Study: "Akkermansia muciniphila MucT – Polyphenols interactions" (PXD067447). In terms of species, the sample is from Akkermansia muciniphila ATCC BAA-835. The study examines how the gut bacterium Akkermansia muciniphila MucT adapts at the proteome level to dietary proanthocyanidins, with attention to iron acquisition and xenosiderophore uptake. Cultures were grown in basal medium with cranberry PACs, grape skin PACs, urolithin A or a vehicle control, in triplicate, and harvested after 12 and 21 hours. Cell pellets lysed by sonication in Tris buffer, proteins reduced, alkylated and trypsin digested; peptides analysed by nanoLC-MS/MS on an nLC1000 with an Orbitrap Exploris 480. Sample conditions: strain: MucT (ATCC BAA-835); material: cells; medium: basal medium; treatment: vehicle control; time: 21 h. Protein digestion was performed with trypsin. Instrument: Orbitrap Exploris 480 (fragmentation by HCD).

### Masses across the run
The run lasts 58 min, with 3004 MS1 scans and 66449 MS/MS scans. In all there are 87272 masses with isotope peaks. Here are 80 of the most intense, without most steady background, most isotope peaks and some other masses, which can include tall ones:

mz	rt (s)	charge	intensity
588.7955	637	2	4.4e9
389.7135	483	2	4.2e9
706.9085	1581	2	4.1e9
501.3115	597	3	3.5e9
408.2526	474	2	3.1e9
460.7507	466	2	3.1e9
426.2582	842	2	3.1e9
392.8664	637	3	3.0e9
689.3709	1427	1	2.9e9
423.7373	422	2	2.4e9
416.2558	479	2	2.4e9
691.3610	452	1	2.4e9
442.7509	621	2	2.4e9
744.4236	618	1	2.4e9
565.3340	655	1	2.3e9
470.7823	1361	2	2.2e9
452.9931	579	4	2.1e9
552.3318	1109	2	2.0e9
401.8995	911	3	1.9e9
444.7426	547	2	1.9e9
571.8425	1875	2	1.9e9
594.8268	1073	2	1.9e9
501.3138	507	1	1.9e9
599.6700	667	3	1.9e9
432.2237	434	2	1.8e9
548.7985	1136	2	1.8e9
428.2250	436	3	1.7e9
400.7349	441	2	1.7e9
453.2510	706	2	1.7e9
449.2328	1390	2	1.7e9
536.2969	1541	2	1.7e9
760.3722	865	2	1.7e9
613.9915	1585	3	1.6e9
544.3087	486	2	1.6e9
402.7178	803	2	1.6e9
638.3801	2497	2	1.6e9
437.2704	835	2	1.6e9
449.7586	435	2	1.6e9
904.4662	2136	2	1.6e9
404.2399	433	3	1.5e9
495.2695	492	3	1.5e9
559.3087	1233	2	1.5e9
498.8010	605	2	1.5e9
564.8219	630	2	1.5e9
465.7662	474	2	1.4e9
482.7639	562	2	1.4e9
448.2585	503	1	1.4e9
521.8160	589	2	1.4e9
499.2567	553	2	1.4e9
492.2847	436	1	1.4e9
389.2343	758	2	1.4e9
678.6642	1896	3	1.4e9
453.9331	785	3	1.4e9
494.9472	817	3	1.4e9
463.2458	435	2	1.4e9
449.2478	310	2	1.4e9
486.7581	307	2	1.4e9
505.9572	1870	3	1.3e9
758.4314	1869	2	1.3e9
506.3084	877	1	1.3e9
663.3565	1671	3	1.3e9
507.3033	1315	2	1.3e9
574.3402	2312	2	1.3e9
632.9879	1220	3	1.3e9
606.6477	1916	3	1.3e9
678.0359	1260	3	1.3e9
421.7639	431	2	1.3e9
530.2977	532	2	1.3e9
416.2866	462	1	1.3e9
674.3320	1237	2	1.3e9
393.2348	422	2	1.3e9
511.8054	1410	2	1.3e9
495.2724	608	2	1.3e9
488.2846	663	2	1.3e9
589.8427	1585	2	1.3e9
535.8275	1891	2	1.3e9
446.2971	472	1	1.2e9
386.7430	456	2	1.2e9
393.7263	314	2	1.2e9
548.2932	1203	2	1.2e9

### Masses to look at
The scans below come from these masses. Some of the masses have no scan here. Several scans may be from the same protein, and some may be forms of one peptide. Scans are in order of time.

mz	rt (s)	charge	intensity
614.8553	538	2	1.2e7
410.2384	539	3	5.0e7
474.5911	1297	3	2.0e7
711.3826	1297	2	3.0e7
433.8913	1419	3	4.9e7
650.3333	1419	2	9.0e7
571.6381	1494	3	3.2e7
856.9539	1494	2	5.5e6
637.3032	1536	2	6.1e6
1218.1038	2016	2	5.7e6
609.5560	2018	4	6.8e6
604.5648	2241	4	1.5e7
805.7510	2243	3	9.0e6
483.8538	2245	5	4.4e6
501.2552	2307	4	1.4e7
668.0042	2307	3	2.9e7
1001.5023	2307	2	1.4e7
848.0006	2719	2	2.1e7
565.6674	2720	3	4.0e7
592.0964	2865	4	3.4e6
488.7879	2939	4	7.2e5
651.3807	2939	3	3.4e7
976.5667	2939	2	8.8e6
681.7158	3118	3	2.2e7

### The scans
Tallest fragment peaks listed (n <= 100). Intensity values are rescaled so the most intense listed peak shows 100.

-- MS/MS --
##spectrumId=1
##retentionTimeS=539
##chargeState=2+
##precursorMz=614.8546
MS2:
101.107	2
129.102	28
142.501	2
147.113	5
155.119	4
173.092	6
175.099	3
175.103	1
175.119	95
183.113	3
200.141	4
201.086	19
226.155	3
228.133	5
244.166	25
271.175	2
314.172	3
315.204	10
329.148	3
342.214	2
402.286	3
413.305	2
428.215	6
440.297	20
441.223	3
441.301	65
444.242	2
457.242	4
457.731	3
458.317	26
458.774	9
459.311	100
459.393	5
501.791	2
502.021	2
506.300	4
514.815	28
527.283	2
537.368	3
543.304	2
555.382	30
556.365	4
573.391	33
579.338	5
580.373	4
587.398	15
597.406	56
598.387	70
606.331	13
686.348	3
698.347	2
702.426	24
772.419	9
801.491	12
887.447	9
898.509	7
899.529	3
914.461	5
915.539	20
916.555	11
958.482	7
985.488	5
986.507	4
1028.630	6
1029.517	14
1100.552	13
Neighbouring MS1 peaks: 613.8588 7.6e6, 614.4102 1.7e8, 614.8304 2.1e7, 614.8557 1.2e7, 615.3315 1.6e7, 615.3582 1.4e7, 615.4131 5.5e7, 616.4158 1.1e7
Explained peaks: 175.119 = y1; 402.286 = y3; 459.311 = y4; 587.398 = y5; 702.426 = y6; 801.491 = y7; 915.539 = y8; 1028.630 = y9; 514.815 = y9²⁺; 579.338 = y10²⁺; 201.086 = b2; 314.172 = b3; 428.215 = b4; 527.283 = b5; 898.509 = y8-NH3; 506.300 = y9-NH3²⁺; 173.092 = a2; 228.133 = IN internal; 329.148 = NVD internal; 101.107 = immonium K
First choice: AEINVDKGKVR [almost certain, 99%]
From: Transcription termination/antitermination protein NusA (nusA, B2UQQ4)
Likely co-fragmented peptide: KAAADAASVEAPK (2+, m/z 614.83): 147.113 = y1; 200.141 = b2; 244.166 = y2; 271.175 = b3; 315.204 = y3; 342.214 = b4; 457.242 = b5; 686.348 = b8; 772.419 = y8; 887.447 = y9; 914.461 = b10; 958.482 = y10; 1029.517 = y11

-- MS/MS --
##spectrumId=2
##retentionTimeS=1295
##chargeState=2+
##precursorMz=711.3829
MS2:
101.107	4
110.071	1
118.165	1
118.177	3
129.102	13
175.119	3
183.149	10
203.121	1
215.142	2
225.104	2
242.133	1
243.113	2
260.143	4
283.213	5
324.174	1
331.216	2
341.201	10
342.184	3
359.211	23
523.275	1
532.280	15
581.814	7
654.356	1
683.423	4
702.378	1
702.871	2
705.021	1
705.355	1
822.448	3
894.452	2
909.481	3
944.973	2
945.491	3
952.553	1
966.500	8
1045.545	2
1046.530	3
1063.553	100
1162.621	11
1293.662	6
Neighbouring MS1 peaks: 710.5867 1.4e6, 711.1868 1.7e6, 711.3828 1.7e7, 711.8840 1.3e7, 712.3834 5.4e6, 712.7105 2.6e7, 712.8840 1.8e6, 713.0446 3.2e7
Explained peaks: 175.119 = y1; 822.448 = y7; 909.481 = y8; 966.500 = y9; 1063.553 = y10; 532.280 = y10²⁺; 1162.621 = y11; 581.814 = y11²⁺; 1293.662 = y12; 260.143 = b2; 359.211 = b3; 1045.545 = y10-H2O; 1046.530 = y10-NH3; 523.275 = y10-H2O²⁺; 242.133 = b2-H2O; 341.201 = b3-H2O; 342.184 = b3-NH3; 101.107 = a1; 331.216 = a3; 702.378 = precursor-H2O²⁺; 702.871 = precursor-NH3²⁺
First choice: KMVPGSGSINYLR [almost certain, 99%]
From: Transcription termination/antitermination protein NusA (nusA, B2UQQ4)

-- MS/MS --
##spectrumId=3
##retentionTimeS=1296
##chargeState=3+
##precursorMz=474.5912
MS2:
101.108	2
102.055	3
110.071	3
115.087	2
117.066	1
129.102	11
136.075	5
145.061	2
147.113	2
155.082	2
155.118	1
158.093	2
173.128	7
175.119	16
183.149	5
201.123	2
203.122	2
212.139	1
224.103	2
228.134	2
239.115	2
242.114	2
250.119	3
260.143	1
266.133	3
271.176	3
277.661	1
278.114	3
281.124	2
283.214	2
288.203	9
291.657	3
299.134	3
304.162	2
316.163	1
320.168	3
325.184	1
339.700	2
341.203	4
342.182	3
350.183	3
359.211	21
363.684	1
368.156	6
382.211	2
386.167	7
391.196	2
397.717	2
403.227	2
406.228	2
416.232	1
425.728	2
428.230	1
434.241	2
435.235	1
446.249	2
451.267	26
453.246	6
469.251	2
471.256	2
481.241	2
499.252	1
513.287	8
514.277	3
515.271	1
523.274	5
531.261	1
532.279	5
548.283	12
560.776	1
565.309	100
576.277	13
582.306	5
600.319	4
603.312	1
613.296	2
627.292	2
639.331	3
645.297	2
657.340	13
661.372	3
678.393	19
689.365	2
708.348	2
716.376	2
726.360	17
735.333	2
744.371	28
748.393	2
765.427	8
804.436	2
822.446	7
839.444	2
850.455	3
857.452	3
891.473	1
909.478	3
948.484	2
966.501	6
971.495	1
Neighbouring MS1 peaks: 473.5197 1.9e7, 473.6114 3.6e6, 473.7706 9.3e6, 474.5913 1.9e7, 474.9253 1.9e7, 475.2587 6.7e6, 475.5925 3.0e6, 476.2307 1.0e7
The same neutral mass as scan 2, at another charge and at about the same time. Shared peaks include that scan's b2, b3, y1, y7, y8, y9 and y10²⁺.
Explained peaks: 175.119 = y1; 288.203 = y2; 451.267 = y3; 565.309 = y4; 678.393 = y5; 339.700 = y5²⁺; 765.427 = y6; 822.446 = y7; 909.478 = y8; 966.501 = y9; 532.279 = y10²⁺; 260.143 = b2; 359.211 = b3; 513.287 = b5; 600.319 = b6; 657.340 = b7; 744.371 = b8; 857.452 = b9; 971.495 = b10; 158.093 = y1-NH3; 271.176 = y2-NH3; 434.241 = y3-NH3; 548.283 = y4-NH3; 661.372 = y5-NH3; 748.393 = y6-NH3; 804.436 = y7-H2O; 891.473 = y8-H2O; 948.484 = y9-H2O; 523.274 = y10-H2O²⁺; 341.203 = b3-H2O; 342.182 = b3-NH3; 582.306 = b6-H2O; 291.657 = b6-H2O²⁺; 639.331 = b7-H2O; 320.168 = b7-H2O²⁺; 726.360 = b8-H2O; 363.684 = b8-H2O²⁺; 839.444 = b9-H2O; 101.108 = a1; 716.376 = a8; 117.066 = GS-CO internal; 145.061 = GS internal; 155.082 = PG internal; 173.128 = SI-CO internal; 201.123 = SI internal; 224.103 = PGS-H2O internal; 228.134 = IN internal; 242.114 = PGS internal; 250.119 = NY-CO internal; 278.114 = NY internal; 299.134 = PGSG internal; 386.167 = PGSGS internal; 391.196 = INY internal; 499.252 = PGSGSI internal; 136.075 = immonium Y
First choice: KMVPGSGSINYLR [almost certain, 99%]
From: Transcription termination/antitermination protein NusA (nusA, B2UQQ4)

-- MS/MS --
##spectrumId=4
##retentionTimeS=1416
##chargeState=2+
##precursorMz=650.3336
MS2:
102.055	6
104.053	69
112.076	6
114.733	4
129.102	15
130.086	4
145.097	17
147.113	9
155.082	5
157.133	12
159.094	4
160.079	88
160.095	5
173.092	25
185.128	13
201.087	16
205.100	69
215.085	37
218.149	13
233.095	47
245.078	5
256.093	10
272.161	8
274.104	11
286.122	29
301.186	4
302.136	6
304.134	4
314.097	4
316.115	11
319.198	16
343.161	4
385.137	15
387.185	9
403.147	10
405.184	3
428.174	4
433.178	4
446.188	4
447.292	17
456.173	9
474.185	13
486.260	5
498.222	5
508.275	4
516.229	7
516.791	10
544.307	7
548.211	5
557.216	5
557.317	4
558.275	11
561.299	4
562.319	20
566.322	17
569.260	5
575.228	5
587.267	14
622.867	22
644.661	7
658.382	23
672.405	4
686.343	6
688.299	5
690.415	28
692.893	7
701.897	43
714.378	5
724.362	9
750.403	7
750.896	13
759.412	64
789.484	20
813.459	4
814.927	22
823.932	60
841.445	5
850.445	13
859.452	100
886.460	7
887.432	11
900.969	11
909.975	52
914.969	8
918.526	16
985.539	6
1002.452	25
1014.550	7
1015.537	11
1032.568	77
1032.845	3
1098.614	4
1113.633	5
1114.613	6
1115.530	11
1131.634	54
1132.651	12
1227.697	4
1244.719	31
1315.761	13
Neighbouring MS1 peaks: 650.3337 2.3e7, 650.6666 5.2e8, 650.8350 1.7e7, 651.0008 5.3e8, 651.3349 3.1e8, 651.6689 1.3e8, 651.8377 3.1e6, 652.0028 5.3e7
Explained peaks: 147.113 = y1; 561.299 = y4; 724.362 = y5; 887.432 = y6; 1002.452 = y7; 1115.530 = y8; 558.275 = y8²⁺; 185.128 = b2; 129.102 = y1-H2O; 130.086 = y1-NH3; 157.133 = a2; 102.055 = immonium E
First choice: ALIDYYEREK [highly likely, 90%]
From: Transcription termination/antitermination protein NusA (nusA, B2UQQ4)
Likely co-fragmented peptide: MTAEDSALVNEVKDKTAK (3+, m/z 650.67): 218.149 = y2; 233.095 = b2; 304.134 = b3; 319.198 = y3; 433.178 = b4; 447.292 = y4; 562.319 = y5; 690.415 = y6; 789.484 = y7; 918.526 = y8; 1032.568 = y9; 1131.634 = y10; 1244.719 = y11; 1315.761 = y12

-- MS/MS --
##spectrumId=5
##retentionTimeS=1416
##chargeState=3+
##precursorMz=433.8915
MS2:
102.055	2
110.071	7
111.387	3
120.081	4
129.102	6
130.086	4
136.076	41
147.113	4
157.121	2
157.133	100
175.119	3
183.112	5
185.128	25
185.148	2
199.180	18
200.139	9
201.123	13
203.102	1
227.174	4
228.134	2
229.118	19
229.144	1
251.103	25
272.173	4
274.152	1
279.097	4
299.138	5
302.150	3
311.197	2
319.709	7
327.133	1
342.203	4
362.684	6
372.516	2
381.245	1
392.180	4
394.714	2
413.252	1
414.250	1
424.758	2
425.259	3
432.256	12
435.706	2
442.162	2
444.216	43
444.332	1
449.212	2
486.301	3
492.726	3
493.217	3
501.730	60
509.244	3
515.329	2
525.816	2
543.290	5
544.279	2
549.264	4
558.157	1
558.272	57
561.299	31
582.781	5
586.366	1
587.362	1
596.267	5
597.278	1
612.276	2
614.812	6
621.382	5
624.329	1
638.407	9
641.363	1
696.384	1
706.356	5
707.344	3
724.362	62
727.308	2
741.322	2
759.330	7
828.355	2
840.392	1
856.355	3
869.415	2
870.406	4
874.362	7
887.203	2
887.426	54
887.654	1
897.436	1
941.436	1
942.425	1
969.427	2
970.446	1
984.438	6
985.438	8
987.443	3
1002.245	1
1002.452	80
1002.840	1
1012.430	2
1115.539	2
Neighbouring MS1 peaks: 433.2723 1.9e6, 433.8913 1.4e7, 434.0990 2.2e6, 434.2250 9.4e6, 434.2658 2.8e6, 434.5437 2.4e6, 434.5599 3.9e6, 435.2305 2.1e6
The same neutral mass as scan 4, at another charge and at about the same time. Recurring here: scan 4's b2, y1, y4, y5, y6, y7, y8 and y8²⁺.
Explained peaks: 147.113 = y1; 432.256 = y3; 561.299 = y4; 724.362 = y5; 362.684 = y5²⁺; 887.426 = y6; 444.216 = y6²⁺; 1002.452 = y7; 501.730 = y7²⁺; 1115.539 = y8; 558.272 = y8²⁺; 372.516 = y8³⁺; 614.812 = y9²⁺; 185.128 = b2; 129.102 = y1-H2O; 130.086 = y1-NH3; 414.250 = y3-H2O; 543.290 = y4-H2O; 706.356 = y5-H2O; 869.415 = y6-H2O; 870.406 = y6-NH3; 435.706 = y6-NH3²⁺; 984.438 = y7-H2O; 492.726 = y7-H2O²⁺; 493.217 = y7-NH3²⁺; 549.264 = y8-H2O²⁺; 157.133 = a2; 199.180 = LI-CO internal; 201.123 = ID-CO internal; 227.174 = LI internal; 229.118 = ID internal; 251.103 = DY-CO internal; 279.097 = DY internal; 299.138 = YY-CO internal; 327.133 = YY internal; 342.203 = LID internal; 392.180 = IDY internal; 442.162 = DYY internal; 449.212 = YER internal; 612.276 = YYER internal; 102.055 = immonium E; 136.076 = immonium Y
First choice: ALIDYYEREK [almost certain, 99%]
From: Transcription termination/antitermination protein NusA (nusA, B2UQQ4)

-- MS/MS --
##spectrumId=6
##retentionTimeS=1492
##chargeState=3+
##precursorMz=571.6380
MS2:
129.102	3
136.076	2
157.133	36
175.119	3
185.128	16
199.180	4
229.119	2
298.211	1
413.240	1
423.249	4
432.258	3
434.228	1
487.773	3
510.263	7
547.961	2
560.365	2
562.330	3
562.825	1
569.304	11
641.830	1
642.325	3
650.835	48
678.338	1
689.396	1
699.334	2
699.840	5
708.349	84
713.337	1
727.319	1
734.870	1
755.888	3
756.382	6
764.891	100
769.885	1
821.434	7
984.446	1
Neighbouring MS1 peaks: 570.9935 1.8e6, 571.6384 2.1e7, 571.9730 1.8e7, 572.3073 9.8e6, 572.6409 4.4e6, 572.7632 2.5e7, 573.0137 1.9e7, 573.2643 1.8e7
Relative to scan 5, the neutral mass is about 413.24 Da heavier. Shared peaks include scan 5's b2. Moved by the same mass, divided by the ion's charge: that scan's y5²⁺ to 569.304 (y9²⁺ here), y6²⁺ to 650.835 (y10²⁺ here), y7²⁺ to 708.349 (y11²⁺ here), y8²⁺ to 764.891 (y12²⁺ here), y8³⁺ to 510.263 (y12³⁺ here).
Explained peaks: 175.119 = y1; 432.258 = y4; 689.396 = y6; 423.249 = y7²⁺; 487.773 = y8²⁺; 569.304 = y9²⁺; 650.835 = y10²⁺; 708.349 = y11²⁺; 764.891 = y12²⁺; 510.263 = y12³⁺; 821.434 = y13²⁺; 547.961 = y13³⁺; 185.128 = b2; 298.211 = b3; 413.240 = b4; 641.830 = y10-H2O²⁺; 642.325 = y10-NH3²⁺; 699.840 = y11-NH3²⁺; 755.888 = y12-H2O²⁺; 756.382 = y12-NH3²⁺; 157.133 = a2; 229.119 = ID internal; 136.076 = immonium Y
First choice: ALIDYYEREKGLSR [almost certain, 99%]
From: Transcription termination/antitermination protein NusA (nusA, B2UQQ4)

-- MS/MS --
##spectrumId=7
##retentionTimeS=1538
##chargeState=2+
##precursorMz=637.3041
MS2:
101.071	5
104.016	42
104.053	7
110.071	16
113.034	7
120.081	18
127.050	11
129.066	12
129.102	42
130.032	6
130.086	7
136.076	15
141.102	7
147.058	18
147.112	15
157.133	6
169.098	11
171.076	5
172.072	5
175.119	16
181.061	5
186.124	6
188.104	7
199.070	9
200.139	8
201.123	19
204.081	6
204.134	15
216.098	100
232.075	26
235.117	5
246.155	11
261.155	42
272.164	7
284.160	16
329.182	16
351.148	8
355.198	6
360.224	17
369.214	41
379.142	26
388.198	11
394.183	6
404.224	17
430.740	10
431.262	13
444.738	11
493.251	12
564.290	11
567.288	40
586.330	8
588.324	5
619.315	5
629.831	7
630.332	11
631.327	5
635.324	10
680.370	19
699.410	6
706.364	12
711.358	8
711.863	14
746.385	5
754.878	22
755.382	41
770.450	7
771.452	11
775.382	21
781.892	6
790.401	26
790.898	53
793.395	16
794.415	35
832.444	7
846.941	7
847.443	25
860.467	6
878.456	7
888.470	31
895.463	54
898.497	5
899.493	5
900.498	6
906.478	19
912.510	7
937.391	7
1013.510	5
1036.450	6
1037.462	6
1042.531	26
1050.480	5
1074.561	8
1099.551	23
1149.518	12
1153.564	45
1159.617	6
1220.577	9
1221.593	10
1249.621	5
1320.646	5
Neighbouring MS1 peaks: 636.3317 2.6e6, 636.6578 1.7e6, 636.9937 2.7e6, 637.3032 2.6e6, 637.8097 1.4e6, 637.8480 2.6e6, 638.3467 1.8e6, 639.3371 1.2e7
Explained peaks: 175.119 = y1; 404.224 = y3; 567.288 = y4; 680.370 = y5; 794.415 = y6; 895.463 = y7; 1042.531 = y8; 1099.551 = y9; 232.075 = b2; 379.142 = b3; 147.058 = a1; 204.081 = a2; 351.148 = a3; 329.182 = TNL internal; 101.071 = immonium Q; 120.081 = immonium F; 136.076 = immonium Y
First choice: C[Propionamide]GFTNLYTQR [highly likely, 90%]
From: Fmu (Sun) domain protein (Amuc_0098, B2ULP9)

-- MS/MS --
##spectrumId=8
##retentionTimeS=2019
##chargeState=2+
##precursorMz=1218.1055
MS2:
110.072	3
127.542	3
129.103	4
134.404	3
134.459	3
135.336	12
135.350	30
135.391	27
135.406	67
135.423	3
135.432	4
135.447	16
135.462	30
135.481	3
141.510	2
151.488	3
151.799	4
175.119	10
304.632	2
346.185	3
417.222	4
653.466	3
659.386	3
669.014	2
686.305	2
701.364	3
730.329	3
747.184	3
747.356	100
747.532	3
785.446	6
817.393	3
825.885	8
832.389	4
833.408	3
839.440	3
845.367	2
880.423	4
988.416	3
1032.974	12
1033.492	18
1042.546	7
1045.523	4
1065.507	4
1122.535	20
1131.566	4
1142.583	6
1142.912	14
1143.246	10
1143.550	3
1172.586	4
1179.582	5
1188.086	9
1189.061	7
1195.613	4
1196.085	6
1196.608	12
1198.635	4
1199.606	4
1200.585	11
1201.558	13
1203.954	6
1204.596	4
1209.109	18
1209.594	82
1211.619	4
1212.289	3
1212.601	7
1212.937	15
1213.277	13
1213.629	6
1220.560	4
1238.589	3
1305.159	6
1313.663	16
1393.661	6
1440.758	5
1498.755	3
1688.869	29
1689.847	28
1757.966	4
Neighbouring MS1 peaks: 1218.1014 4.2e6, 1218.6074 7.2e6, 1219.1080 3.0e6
Explained peaks: 175.119 = y1; 346.185 = y3; 417.222 = y4; 747.356 = y7; 1122.535 = y10; 1393.661 = y12; 825.885 = y14²⁺; 1032.974 = y18²⁺; 785.446 = b7; 1042.546 = b9; 1198.635 = b10; 1313.663 = b11; 1688.869 = b14; 1045.523 = b18²⁺; 730.329 = y7-NH3; 845.367 = y8-NH3; 1220.560 = y11-NH3; 1065.507 = b19-NH3²⁺; 1209.109 = precursor-H2O²⁺; 1209.594 = precursor-NH3²⁺
First choice: KLELTAEQERDFLDAMQAGNR [highly likely, 90%]
From: Fmu (Sun) domain protein (Amuc_0098, B2ULP9)

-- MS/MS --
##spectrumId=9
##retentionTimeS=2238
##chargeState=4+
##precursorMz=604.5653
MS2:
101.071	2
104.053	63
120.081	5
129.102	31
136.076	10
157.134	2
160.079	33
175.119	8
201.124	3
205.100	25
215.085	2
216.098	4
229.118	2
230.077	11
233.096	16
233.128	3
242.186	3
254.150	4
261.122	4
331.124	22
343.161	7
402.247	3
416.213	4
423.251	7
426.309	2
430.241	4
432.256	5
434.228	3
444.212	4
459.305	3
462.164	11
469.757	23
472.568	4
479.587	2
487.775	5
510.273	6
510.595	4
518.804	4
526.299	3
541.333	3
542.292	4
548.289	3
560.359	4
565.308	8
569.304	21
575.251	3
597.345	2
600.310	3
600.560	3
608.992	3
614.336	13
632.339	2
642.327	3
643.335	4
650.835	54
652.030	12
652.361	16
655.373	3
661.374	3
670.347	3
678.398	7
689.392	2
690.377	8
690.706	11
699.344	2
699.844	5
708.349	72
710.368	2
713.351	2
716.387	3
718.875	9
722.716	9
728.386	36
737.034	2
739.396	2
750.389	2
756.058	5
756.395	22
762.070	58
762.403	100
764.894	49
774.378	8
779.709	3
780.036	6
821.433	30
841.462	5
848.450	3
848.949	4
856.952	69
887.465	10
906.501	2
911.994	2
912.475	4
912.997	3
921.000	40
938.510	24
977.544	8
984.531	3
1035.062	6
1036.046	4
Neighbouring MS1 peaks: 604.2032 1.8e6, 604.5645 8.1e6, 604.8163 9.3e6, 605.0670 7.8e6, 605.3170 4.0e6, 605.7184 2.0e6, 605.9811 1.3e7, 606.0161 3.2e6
Compared with scan 6, the neutral mass is about 702.34 Da heavier. The peaks in common include scan 6's y6, y7²⁺, y8²⁺, y9²⁺, y10²⁺, y11²⁺, y12²⁺ and y13²⁺. Moved by the same mass: that scan's b2 to 887.465 (b8 here).
Explained peaks: 175.119 = y1; 432.256 = y4; 560.359 = y5; 689.392 = y6; 423.251 = y7²⁺; 487.775 = y8²⁺; 569.304 = y9²⁺; 650.835 = y10²⁺; 434.228 = y10³⁺; 708.349 = y11²⁺; 472.568 = y11³⁺; 764.894 = y12²⁺; 821.433 = y13²⁺; 856.952 = y14²⁺; 921.000 = y15²⁺; 614.336 = y15³⁺; 977.544 = y16²⁺; 652.030 = y16³⁺; 1035.062 = y17²⁺; 690.377 = y17³⁺; 728.386 = y18³⁺; 762.070 = y19³⁺; 233.096 = b2; 462.164 = b4; 575.251 = b5; 774.378 = b7; 887.465 = b8; 642.327 = y10-NH3²⁺; 699.344 = y11-H2O²⁺; 699.844 = y11-NH3²⁺; 911.994 = y15-H2O²⁺; 215.085 = b2-H2O; 205.100 = a2; 600.310 = precursor-NH3⁴⁺; 201.124 = LS internal; 216.098 = TN internal; 229.118 = DI internal; 230.077 = ND internal; 242.186 = IK internal; 331.124 = TND internal; 343.161 = NDI internal; 426.309 = IKAL internal; 444.212 = TNDI internal; 104.053 = immonium M; 136.076 = immonium Y; 600.560 = precursor-NH3⁴⁺ isotope; 652.361 = y16³⁺ isotope; 690.706 = y17³⁺ isotope; 762.403 = y19³⁺ isotope
First choice: MTNDIKALIDYYEREKGLSR [almost certain, 99%]
From: Transcription termination/antitermination protein NusA (nusA, B2UQQ4)

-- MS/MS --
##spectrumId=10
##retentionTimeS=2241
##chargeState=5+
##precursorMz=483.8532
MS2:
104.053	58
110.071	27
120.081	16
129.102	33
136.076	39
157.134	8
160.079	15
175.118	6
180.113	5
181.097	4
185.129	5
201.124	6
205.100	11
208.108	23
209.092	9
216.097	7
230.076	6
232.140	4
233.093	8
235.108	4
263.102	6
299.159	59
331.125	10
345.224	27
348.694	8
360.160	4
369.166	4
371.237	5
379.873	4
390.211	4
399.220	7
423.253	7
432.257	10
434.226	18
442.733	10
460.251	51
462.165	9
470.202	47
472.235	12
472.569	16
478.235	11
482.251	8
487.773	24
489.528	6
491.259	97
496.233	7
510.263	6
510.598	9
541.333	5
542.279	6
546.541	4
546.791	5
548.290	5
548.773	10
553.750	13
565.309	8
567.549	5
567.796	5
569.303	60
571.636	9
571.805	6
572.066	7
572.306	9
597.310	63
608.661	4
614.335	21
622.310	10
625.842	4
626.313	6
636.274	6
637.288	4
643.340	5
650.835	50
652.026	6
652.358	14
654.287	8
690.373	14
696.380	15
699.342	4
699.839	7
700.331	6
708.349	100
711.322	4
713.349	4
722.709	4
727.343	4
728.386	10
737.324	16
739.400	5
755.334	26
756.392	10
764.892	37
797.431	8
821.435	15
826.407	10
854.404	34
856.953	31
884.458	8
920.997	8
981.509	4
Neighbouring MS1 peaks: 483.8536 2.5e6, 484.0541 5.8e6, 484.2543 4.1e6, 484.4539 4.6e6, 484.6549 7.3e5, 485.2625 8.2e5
Same neutral mass as scan 9, in a different charge state and at about the same time. The peaks in common include that scan's y12²⁺, y13²⁺, y14²⁺, y15²⁺, y15³⁺, y16³⁺, y17³⁺ and y18³⁺.
Explained peaks: 175.118 = y1; 432.257 = y4; 423.253 = y7²⁺; 487.773 = y8²⁺; 569.303 = y9²⁺; 379.873 = y9³⁺; 650.835 = y10²⁺; 434.226 = y10³⁺; 708.349 = y11²⁺; 472.569 = y11³⁺; 764.892 = y12²⁺; 510.263 = y12³⁺; 821.435 = y13²⁺; 856.953 = y14²⁺; 571.636 = y14³⁺; 920.997 = y15²⁺; 614.335 = y15³⁺; 652.026 = y16³⁺; 690.373 = y17³⁺; 728.386 = y18³⁺; 233.093 = b2; 462.165 = b4; 699.342 = y11-H2O²⁺; 699.839 = y11-NH3²⁺; 205.100 = a2; 331.125 = TND internal; 104.053 = immonium M; 136.076 = immonium Y; 510.598 = y12³⁺ isotope; 652.358 = y16³⁺ isotope
First choice: MTNDIKALIDYYEREKGLSR [almost certain, 99%]
From: Transcription termination/antitermination protein NusA (nusA, B2UQQ4)

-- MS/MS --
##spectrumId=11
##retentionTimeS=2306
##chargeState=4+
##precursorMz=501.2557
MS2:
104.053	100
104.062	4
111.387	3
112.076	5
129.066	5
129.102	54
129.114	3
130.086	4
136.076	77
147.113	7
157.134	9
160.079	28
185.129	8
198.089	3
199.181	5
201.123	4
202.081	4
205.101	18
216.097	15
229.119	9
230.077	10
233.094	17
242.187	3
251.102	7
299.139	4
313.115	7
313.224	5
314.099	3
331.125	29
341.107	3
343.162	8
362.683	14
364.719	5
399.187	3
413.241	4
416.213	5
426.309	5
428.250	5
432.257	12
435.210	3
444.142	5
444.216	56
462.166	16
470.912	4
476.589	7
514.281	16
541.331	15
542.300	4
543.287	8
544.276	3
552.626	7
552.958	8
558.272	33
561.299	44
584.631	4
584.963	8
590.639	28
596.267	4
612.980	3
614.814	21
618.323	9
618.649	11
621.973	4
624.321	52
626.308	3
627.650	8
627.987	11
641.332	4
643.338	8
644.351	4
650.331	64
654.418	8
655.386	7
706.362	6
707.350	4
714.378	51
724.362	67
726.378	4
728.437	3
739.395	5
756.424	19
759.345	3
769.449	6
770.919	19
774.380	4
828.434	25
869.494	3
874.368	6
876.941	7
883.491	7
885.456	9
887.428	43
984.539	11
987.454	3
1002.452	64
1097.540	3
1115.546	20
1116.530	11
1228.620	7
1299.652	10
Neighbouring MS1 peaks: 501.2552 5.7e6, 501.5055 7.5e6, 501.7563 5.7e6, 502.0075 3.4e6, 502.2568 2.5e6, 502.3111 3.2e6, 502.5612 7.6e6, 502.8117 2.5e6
Relative to scan 10, this peptide measures about 413.24 Da lighter. The peaks in common include that scan's b2 and b4. Moved by the same mass, divided by the ion's charge: that scan's y9²⁺ to 362.683 (y5²⁺ here), y10²⁺ to 444.216 (y6²⁺ here), y12²⁺ to 558.272 (y8²⁺ here), y13²⁺ to 614.814 (y9²⁺ here), y14²⁺ to 650.331 (y10²⁺ here).
Explained peaks: 147.113 = y1; 432.257 = y3; 561.299 = y4; 724.362 = y5; 362.683 = y5²⁺; 887.428 = y6; 444.216 = y6²⁺; 1002.452 = y7; 1115.546 = y8; 558.272 = y8²⁺; 1228.620 = y9; 614.814 = y9²⁺; 1299.652 = y10; 650.331 = y10²⁺; 714.378 = y11²⁺; 476.589 = y11³⁺; 770.919 = y12²⁺; 514.281 = y12³⁺; 828.434 = y13²⁺; 552.626 = y13³⁺; 885.456 = y14²⁺; 590.639 = y14³⁺; 624.321 = y15³⁺; 233.094 = b2; 462.166 = b4; 774.380 = b7; 129.102 = y1-H2O; 130.086 = y1-NH3; 543.287 = y4-H2O; 544.276 = y4-NH3; 435.210 = y6-H2O²⁺; 641.332 = y10-H2O²⁺; 876.941 = y14-NH3²⁺; 205.101 = a2; 157.134 = AL-CO internal; 185.129 = AL internal; 198.089 = TN-H2O internal; 201.123 = DI-CO internal; 202.081 = ND-CO internal; 216.097 = TN internal; 229.119 = DI internal; 230.077 = ND internal; 242.187 = IK internal; 313.115 = TND-H2O internal; 313.224 = IKA internal; 331.125 = TND internal; 343.162 = NDI internal; 413.241 = ALID internal; 426.309 = IKAL internal; 428.250 = DIKA internal; 104.053 = immonium M; 129.114 = immonium R; 136.076 = immonium Y; 552.958 = y13³⁺ isotope
First choice: MTNDIKALIDYYEREK [almost certain, 99%]
From: Transcription termination/antitermination protein NusA (nusA, B2UQQ4)

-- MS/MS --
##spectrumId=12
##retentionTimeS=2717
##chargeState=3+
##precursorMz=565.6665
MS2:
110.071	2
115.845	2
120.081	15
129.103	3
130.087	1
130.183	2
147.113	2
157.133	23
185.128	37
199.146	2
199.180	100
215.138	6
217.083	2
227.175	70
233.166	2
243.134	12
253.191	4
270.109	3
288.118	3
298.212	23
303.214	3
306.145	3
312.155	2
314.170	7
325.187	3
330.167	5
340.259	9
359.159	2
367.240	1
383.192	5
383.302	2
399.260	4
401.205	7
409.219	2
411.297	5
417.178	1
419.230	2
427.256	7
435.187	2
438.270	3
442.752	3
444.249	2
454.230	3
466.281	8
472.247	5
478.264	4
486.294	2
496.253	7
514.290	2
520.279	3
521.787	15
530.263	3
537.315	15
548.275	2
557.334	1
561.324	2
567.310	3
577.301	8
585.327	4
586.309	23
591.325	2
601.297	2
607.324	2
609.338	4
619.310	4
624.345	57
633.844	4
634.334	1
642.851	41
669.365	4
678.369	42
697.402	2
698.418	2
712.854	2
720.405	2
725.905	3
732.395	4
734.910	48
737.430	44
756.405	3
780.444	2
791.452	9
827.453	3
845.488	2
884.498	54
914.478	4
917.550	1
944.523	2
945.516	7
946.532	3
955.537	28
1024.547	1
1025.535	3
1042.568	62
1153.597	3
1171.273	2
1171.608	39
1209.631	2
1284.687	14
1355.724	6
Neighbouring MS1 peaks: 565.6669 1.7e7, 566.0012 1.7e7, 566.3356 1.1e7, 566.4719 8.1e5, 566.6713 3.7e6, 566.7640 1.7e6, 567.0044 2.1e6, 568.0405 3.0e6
Explained peaks: 147.113 = y1; 303.214 = y2; 466.281 = y3; 537.315 = y4; 624.345 = y5; 737.430 = y6; 884.498 = y7; 442.752 = y7²⁺; 955.537 = y8; 1042.568 = y9; 521.787 = y9²⁺; 1171.608 = y10; 586.309 = y10²⁺; 1284.687 = y11; 642.851 = y11²⁺; 1355.724 = y12; 678.369 = y12²⁺; 734.910 = y13²⁺; 791.452 = y14²⁺; 227.175 = b2; 340.259 = b3; 411.297 = b4; 129.103 = y1-H2O; 130.087 = y1-NH3; 607.324 = y5-NH3; 720.405 = y6-NH3; 1025.535 = y9-NH3; 1153.597 = y10-H2O; 577.301 = y10-H2O²⁺; 633.844 = y11-H2O²⁺; 634.334 = y11-NH3²⁺; 669.365 = y12-H2O²⁺; 725.905 = y13-H2O²⁺; 199.180 = a2; 383.302 = a4; 157.133 = LA-CO internal; 185.128 = LA internal; 215.138 = LE-CO internal; 217.083 = ES internal; 243.134 = LE internal; 270.109 = ESA-H2O internal; 288.118 = ESA internal; 298.212 = LLA internal; 306.145 = SAF internal; 312.155 = LES-H2O internal; 314.170 = ALE internal; 330.167 = LES internal; 401.205 = ALES internal; 419.230 = SAFL internal; 427.256 = LALE internal; 435.187 = ESAF internal; 120.081 = immonium F
First choice: ILLALESAFLSAYRK [almost certain, 99%]
From: Transcription termination/antitermination protein NusA (nusA, B2UQQ4)

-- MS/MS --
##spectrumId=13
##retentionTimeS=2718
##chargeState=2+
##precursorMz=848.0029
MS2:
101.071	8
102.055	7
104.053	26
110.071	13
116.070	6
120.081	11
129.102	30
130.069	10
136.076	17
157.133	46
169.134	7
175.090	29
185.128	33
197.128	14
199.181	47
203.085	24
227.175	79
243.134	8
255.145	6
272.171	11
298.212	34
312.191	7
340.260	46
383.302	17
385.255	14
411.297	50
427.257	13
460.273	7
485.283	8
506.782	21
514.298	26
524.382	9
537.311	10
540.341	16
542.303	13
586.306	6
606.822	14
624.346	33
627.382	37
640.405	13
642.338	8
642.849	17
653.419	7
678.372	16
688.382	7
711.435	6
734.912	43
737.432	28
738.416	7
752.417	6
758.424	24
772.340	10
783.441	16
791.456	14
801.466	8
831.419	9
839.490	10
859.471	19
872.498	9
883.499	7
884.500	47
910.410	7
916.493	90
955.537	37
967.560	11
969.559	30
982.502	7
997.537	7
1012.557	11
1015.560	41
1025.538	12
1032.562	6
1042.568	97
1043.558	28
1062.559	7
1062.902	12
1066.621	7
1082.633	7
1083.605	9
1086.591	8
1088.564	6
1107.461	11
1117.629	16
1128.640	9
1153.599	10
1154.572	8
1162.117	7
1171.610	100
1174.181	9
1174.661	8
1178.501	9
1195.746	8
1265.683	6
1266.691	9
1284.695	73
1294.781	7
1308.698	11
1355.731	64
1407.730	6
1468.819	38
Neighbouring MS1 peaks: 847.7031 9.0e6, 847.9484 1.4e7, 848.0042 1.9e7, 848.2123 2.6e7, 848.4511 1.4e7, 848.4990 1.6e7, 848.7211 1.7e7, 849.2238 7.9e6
The same neutral mass as scan 12, at another charge and at about the same time. The peaks in common include that scan's y10, y10²⁺, y11, y11²⁺, y12, y12²⁺, y13²⁺ and y14²⁺.
Explained peaks: 537.311 = y4; 624.346 = y5; 737.432 = y6; 884.500 = y7; 955.537 = y8; 1042.568 = y9; 1171.610 = y10; 586.306 = y10²⁺; 1284.695 = y11; 642.849 = y11²⁺; 1355.731 = y12; 678.372 = y12²⁺; 1468.819 = y13; 734.912 = y13²⁺; 791.456 = y14²⁺; 227.175 = b2; 340.260 = b3; 411.297 = b4; 524.382 = b5; 653.419 = b6; 129.102 = y1-H2O; 1025.538 = y9-NH3; 1153.599 = y10-H2O; 1266.691 = y11-H2O; 199.181 = a2; 383.302 = a4; 839.490 = precursor-NH3²⁺; 157.133 = LA-CO internal; 185.128 = LA internal; 243.134 = LE internal; 298.212 = LLA internal; 427.257 = LALE internal; 102.055 = immonium E; 120.081 = immonium F; 136.076 = immonium Y
First choice: ILLALESAFLSAYRK [highly likely, 90%]
From: Transcription termination/antitermination protein NusA (nusA, B2UQQ4)

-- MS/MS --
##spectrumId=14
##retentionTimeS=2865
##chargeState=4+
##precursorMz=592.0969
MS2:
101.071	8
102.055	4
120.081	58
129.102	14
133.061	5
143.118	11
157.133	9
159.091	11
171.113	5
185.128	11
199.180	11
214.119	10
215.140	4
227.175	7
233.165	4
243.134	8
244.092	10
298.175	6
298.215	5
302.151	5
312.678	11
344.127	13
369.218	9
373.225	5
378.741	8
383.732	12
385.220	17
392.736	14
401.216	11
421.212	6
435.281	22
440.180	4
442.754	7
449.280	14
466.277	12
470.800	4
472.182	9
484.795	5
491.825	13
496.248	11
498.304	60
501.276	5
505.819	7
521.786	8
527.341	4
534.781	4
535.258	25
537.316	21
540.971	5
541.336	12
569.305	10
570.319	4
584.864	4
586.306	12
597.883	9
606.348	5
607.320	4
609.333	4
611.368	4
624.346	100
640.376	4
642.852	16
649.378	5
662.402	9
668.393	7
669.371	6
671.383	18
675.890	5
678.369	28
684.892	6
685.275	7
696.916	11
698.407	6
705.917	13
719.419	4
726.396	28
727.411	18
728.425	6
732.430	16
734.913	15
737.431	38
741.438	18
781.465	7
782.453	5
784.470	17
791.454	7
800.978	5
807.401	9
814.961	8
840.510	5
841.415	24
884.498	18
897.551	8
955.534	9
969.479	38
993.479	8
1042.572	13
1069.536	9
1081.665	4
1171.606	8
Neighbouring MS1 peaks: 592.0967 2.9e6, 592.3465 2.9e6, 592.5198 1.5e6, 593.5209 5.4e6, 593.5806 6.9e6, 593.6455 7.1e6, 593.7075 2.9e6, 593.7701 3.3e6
Against scan 13, this peptide measures about 670.37 Da heavier. The peaks in common include scan 13's y8, y9, y10, y10²⁺, y11²⁺, y12²⁺, y13²⁺ and y14²⁺. Shifted by that mass: that scan's b2 to 897.551 (b8 here), b4 to 1081.665 (b10 here).
Explained peaks: 466.277 = y3; 537.316 = y4; 624.346 = y5; 312.678 = y5²⁺; 737.431 = y6; 369.218 = y6²⁺; 884.498 = y7; 442.754 = y7²⁺; 955.534 = y8; 1042.572 = y9; 521.786 = y9²⁺; 1171.606 = y10; 586.306 = y10²⁺; 642.852 = y11²⁺; 678.369 = y12²⁺; 734.913 = y13²⁺; 791.454 = y14²⁺; 732.430 = y19³⁺; 171.113 = b2; 671.383 = b6; 784.470 = b7; 392.736 = b7²⁺; 897.551 = b8; 449.280 = b8²⁺; 505.819 = b9²⁺; 1081.665 = b10; 541.336 = b10²⁺; 597.883 = b11²⁺; 662.402 = b12²⁺; 705.917 = b13²⁺; 741.438 = b14²⁺; 814.961 = b15²⁺; 129.102 = y1-H2O; 607.320 = y5-NH3; 719.419 = y6-H2O; 669.371 = y12-H2O²⁺; 726.396 = y13-NH3²⁺; 782.453 = y14-H2O²⁺; 383.732 = b7-H2O²⁺; 696.916 = b13-H2O²⁺; 143.118 = a2; 157.133 = LA-CO internal; 185.128 = LA internal; 199.180 = IL-CO internal; 215.140 = LE-CO internal; 227.175 = IL internal; 243.134 = LE internal; 298.215 = LLA internal; 501.276 = SREK internal; 102.055 = immonium E; 120.081 = immonium F
First choice: GLSREKILLALESAFLSAYRK [almost certain, 99%]
From: Transcription termination/antitermination protein NusA (nusA, B2UQQ4)

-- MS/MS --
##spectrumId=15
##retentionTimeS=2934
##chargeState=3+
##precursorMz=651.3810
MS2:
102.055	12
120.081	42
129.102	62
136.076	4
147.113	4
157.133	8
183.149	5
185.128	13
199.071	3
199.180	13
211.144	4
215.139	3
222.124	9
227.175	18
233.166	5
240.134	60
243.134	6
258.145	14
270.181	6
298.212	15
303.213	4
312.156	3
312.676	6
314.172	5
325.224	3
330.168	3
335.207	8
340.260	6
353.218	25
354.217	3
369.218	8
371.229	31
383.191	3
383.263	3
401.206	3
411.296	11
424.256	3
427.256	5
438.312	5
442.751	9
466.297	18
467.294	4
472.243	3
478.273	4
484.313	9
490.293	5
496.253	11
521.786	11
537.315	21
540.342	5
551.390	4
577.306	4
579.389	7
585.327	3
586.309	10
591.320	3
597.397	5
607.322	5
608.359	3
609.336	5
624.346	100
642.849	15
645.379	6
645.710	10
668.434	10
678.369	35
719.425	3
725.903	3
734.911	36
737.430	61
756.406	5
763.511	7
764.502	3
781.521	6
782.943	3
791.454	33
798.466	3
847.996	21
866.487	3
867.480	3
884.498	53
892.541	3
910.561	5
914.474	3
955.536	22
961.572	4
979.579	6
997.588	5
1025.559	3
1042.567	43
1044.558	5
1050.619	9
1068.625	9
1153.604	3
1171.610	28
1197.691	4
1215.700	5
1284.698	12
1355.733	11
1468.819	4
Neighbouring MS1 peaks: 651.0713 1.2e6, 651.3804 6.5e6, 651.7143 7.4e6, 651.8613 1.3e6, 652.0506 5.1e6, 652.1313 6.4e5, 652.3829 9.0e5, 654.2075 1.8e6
Compared with scan 13, the neutral mass is about 257.13 Da heavier. Recurring here: that scan's y10²⁺, y11, y11²⁺, y12, y12²⁺, y13, y13²⁺ and y14²⁺. Shifted by that mass: that scan's b2 to 484.313 (b4 here), b3 to 597.397 (b5 here), b4 to 668.434 (b6 here), b5 to 781.521 (b7 here), b6 to 910.561 (b8 here).
Explained peaks: 147.113 = y1; 303.213 = y2; 537.315 = y4; 624.346 = y5; 312.676 = y5²⁺; 737.430 = y6; 369.218 = y6²⁺; 884.498 = y7; 442.751 = y7²⁺; 955.536 = y8; 478.273 = y8²⁺; 1042.567 = y9; 521.786 = y9²⁺; 1171.610 = y10; 586.309 = y10²⁺; 1284.698 = y11; 642.849 = y11²⁺; 1355.733 = y12; 678.369 = y12²⁺; 1468.819 = y13; 734.911 = y13²⁺; 791.454 = y14²⁺; 847.996 = y15²⁺; 608.359 = y16³⁺; 258.145 = b2; 371.229 = b3; 484.313 = b4; 597.397 = b5; 668.434 = b6; 781.521 = b7; 910.561 = b8; 997.588 = b9; 1068.625 = b10; 1215.700 = b11; 129.102 = y1-H2O; 607.322 = y5-NH3; 719.425 = y6-H2O; 866.487 = y7-H2O; 867.480 = y7-NH3; 1153.604 = y10-H2O; 577.306 = y10-H2O²⁺; 725.903 = y13-H2O²⁺; 782.943 = y14-NH3²⁺; 240.134 = b2-H2O; 353.218 = b3-H2O; 579.389 = b5-H2O; 763.511 = b7-H2O; 892.541 = b8-H2O; 979.579 = b9-H2O; 490.293 = b9-H2O²⁺; 1050.619 = b10-H2O; 1197.691 = b11-H2O; 102.055 = a1; 645.379 = precursor-H2O³⁺; 157.133 = LA-CO internal; 185.128 = LA internal; 199.180 = IL-CO internal; 215.139 = LE-CO internal; 227.175 = IL internal; 243.134 = LE internal; 298.212 = LLA internal; 312.156 = LES-H2O internal; 314.172 = ALE internal; 330.168 = LES internal; 340.260 = ILL internal; 401.206 = ALES internal; 411.296 = ILLA internal; 427.256 = LALE internal; 120.081 = immonium F; 136.076 = immonium Y; 645.710 = precursor-H2O³⁺ isotope
First choice: EKILLALESAFLSAYRK [almost certain, 99%]
From: Transcription termination/antitermination protein NusA (nusA, B2UQQ4)

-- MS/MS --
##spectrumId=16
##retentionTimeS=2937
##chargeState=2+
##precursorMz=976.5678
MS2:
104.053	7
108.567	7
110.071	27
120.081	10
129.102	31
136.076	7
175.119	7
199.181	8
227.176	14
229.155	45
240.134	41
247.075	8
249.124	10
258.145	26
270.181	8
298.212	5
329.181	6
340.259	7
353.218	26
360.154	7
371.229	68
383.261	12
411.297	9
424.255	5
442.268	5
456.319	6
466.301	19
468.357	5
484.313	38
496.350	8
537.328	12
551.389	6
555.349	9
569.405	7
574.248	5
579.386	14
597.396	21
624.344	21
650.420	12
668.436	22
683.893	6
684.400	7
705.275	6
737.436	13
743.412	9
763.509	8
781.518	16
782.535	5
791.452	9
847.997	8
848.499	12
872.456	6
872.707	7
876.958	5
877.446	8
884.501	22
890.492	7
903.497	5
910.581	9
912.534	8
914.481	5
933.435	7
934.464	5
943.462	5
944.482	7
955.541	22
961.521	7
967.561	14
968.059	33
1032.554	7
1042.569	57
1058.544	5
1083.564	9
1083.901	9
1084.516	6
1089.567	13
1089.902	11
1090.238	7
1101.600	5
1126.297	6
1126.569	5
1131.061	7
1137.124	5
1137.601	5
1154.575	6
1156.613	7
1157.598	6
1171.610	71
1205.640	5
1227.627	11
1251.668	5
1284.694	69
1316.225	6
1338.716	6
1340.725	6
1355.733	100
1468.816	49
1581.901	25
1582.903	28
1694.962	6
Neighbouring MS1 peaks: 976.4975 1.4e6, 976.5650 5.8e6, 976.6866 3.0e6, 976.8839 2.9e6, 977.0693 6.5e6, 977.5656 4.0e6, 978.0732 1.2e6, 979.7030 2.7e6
The same neutral mass as scan 15, at another charge and at about the same time. Recurring here: that scan's y8, y9, y10, y11, y12, y13, y14²⁺ and y15²⁺.
Explained peaks: 624.344 = y5; 737.436 = y6; 884.501 = y7; 955.541 = y8; 1042.569 = y9; 1171.610 = y10; 1284.694 = y11; 1355.733 = y12; 1468.816 = y13; 1581.901 = y14; 791.452 = y14²⁺; 847.997 = y15²⁺; 258.145 = b2; 371.229 = b3; 484.313 = b4; 597.396 = b5; 668.436 = b6; 781.518 = b7; 129.102 = y1-H2O; 1154.575 = y10-NH3; 1338.716 = y12-NH3; 240.134 = b2-H2O; 353.218 = b3-H2O; 466.301 = b4-H2O; 579.386 = b5-H2O; 650.420 = b6-H2O; 763.509 = b7-H2O; 456.319 = a4; 569.405 = a5; 967.561 = precursor-H2O²⁺; 968.059 = precursor-NH3²⁺; 199.181 = IL-CO internal; 227.176 = IL internal; 298.212 = LLA internal; 340.259 = ILL internal; 411.297 = ILLA internal; 468.357 = KILL internal; 120.081 = immonium F; 136.076 = immonium Y; 848.499 = y15²⁺ isotope; 1582.903 = y14 isotope
First choice: EKILLALESAFLSAYRK [almost certain, 99%]
From: Transcription termination/antitermination protein NusA (nusA, B2UQQ4)

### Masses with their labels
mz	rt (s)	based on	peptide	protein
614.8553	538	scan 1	AEINVDKGKVR	nusA
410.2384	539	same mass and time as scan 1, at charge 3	AEINVDKGKVR	nusA
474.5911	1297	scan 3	KMVPGSGSINYLR	nusA
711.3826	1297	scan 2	KMVPGSGSINYLR	nusA
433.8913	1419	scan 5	ALIDYYEREK	nusA
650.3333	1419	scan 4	ALIDYYEREK	nusA
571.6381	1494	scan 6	ALIDYYEREKGLSR	nusA
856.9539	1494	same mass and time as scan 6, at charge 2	ALIDYYEREKGLSR	nusA
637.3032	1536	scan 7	C[Propionamide]GFTNLYTQR	Fmu (Sun) domain protein (B2ULP9)
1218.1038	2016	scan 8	KLELTAEQERDFLDAMQAGNR	Fmu (Sun) domain protein (B2ULP9)
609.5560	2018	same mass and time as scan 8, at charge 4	KLELTAEQERDFLDAMQAGNR	Fmu (Sun) domain protein (B2ULP9)
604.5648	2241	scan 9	MTNDIKALIDYYEREKGLSR	nusA
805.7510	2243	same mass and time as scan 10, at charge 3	MTNDIKALIDYYEREKGLSR	nusA
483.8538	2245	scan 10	MTNDIKALIDYYEREKGLSR	nusA
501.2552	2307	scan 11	MTNDIKALIDYYEREK	nusA
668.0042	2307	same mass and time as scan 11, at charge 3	MTNDIKALIDYYEREK	nusA
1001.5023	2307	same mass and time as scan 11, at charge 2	MTNDIKALIDYYEREK	nusA
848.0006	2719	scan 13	ILLALESAFLSAYRK	nusA
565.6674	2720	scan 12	ILLALESAFLSAYRK	nusA
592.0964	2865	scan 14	GLSREKILLALESAFLSAYRK	nusA
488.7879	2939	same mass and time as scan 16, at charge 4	EKILLALESAFLSAYRK	nusA
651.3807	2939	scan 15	EKILLALESAFLSAYRK	nusA
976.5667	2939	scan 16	EKILLALESAFLSAYRK	nusA
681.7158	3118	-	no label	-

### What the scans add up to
- Scans 1, 2, 3, 4, 5, 6, 9, 10, 11, 12, 13, 14, 15 and 16: 9 peptides of Transcription termination/antitermination protein NusA (nusA, B2UQQ4). These scans cover residues 1-60 of its 431 residues.
- Scans 7 and 8: 2 peptides of Fmu (Sun) domain protein (Amuc_0098, B2ULP9). These scans cover residues 12-32 and 155-164 of its 322 residues.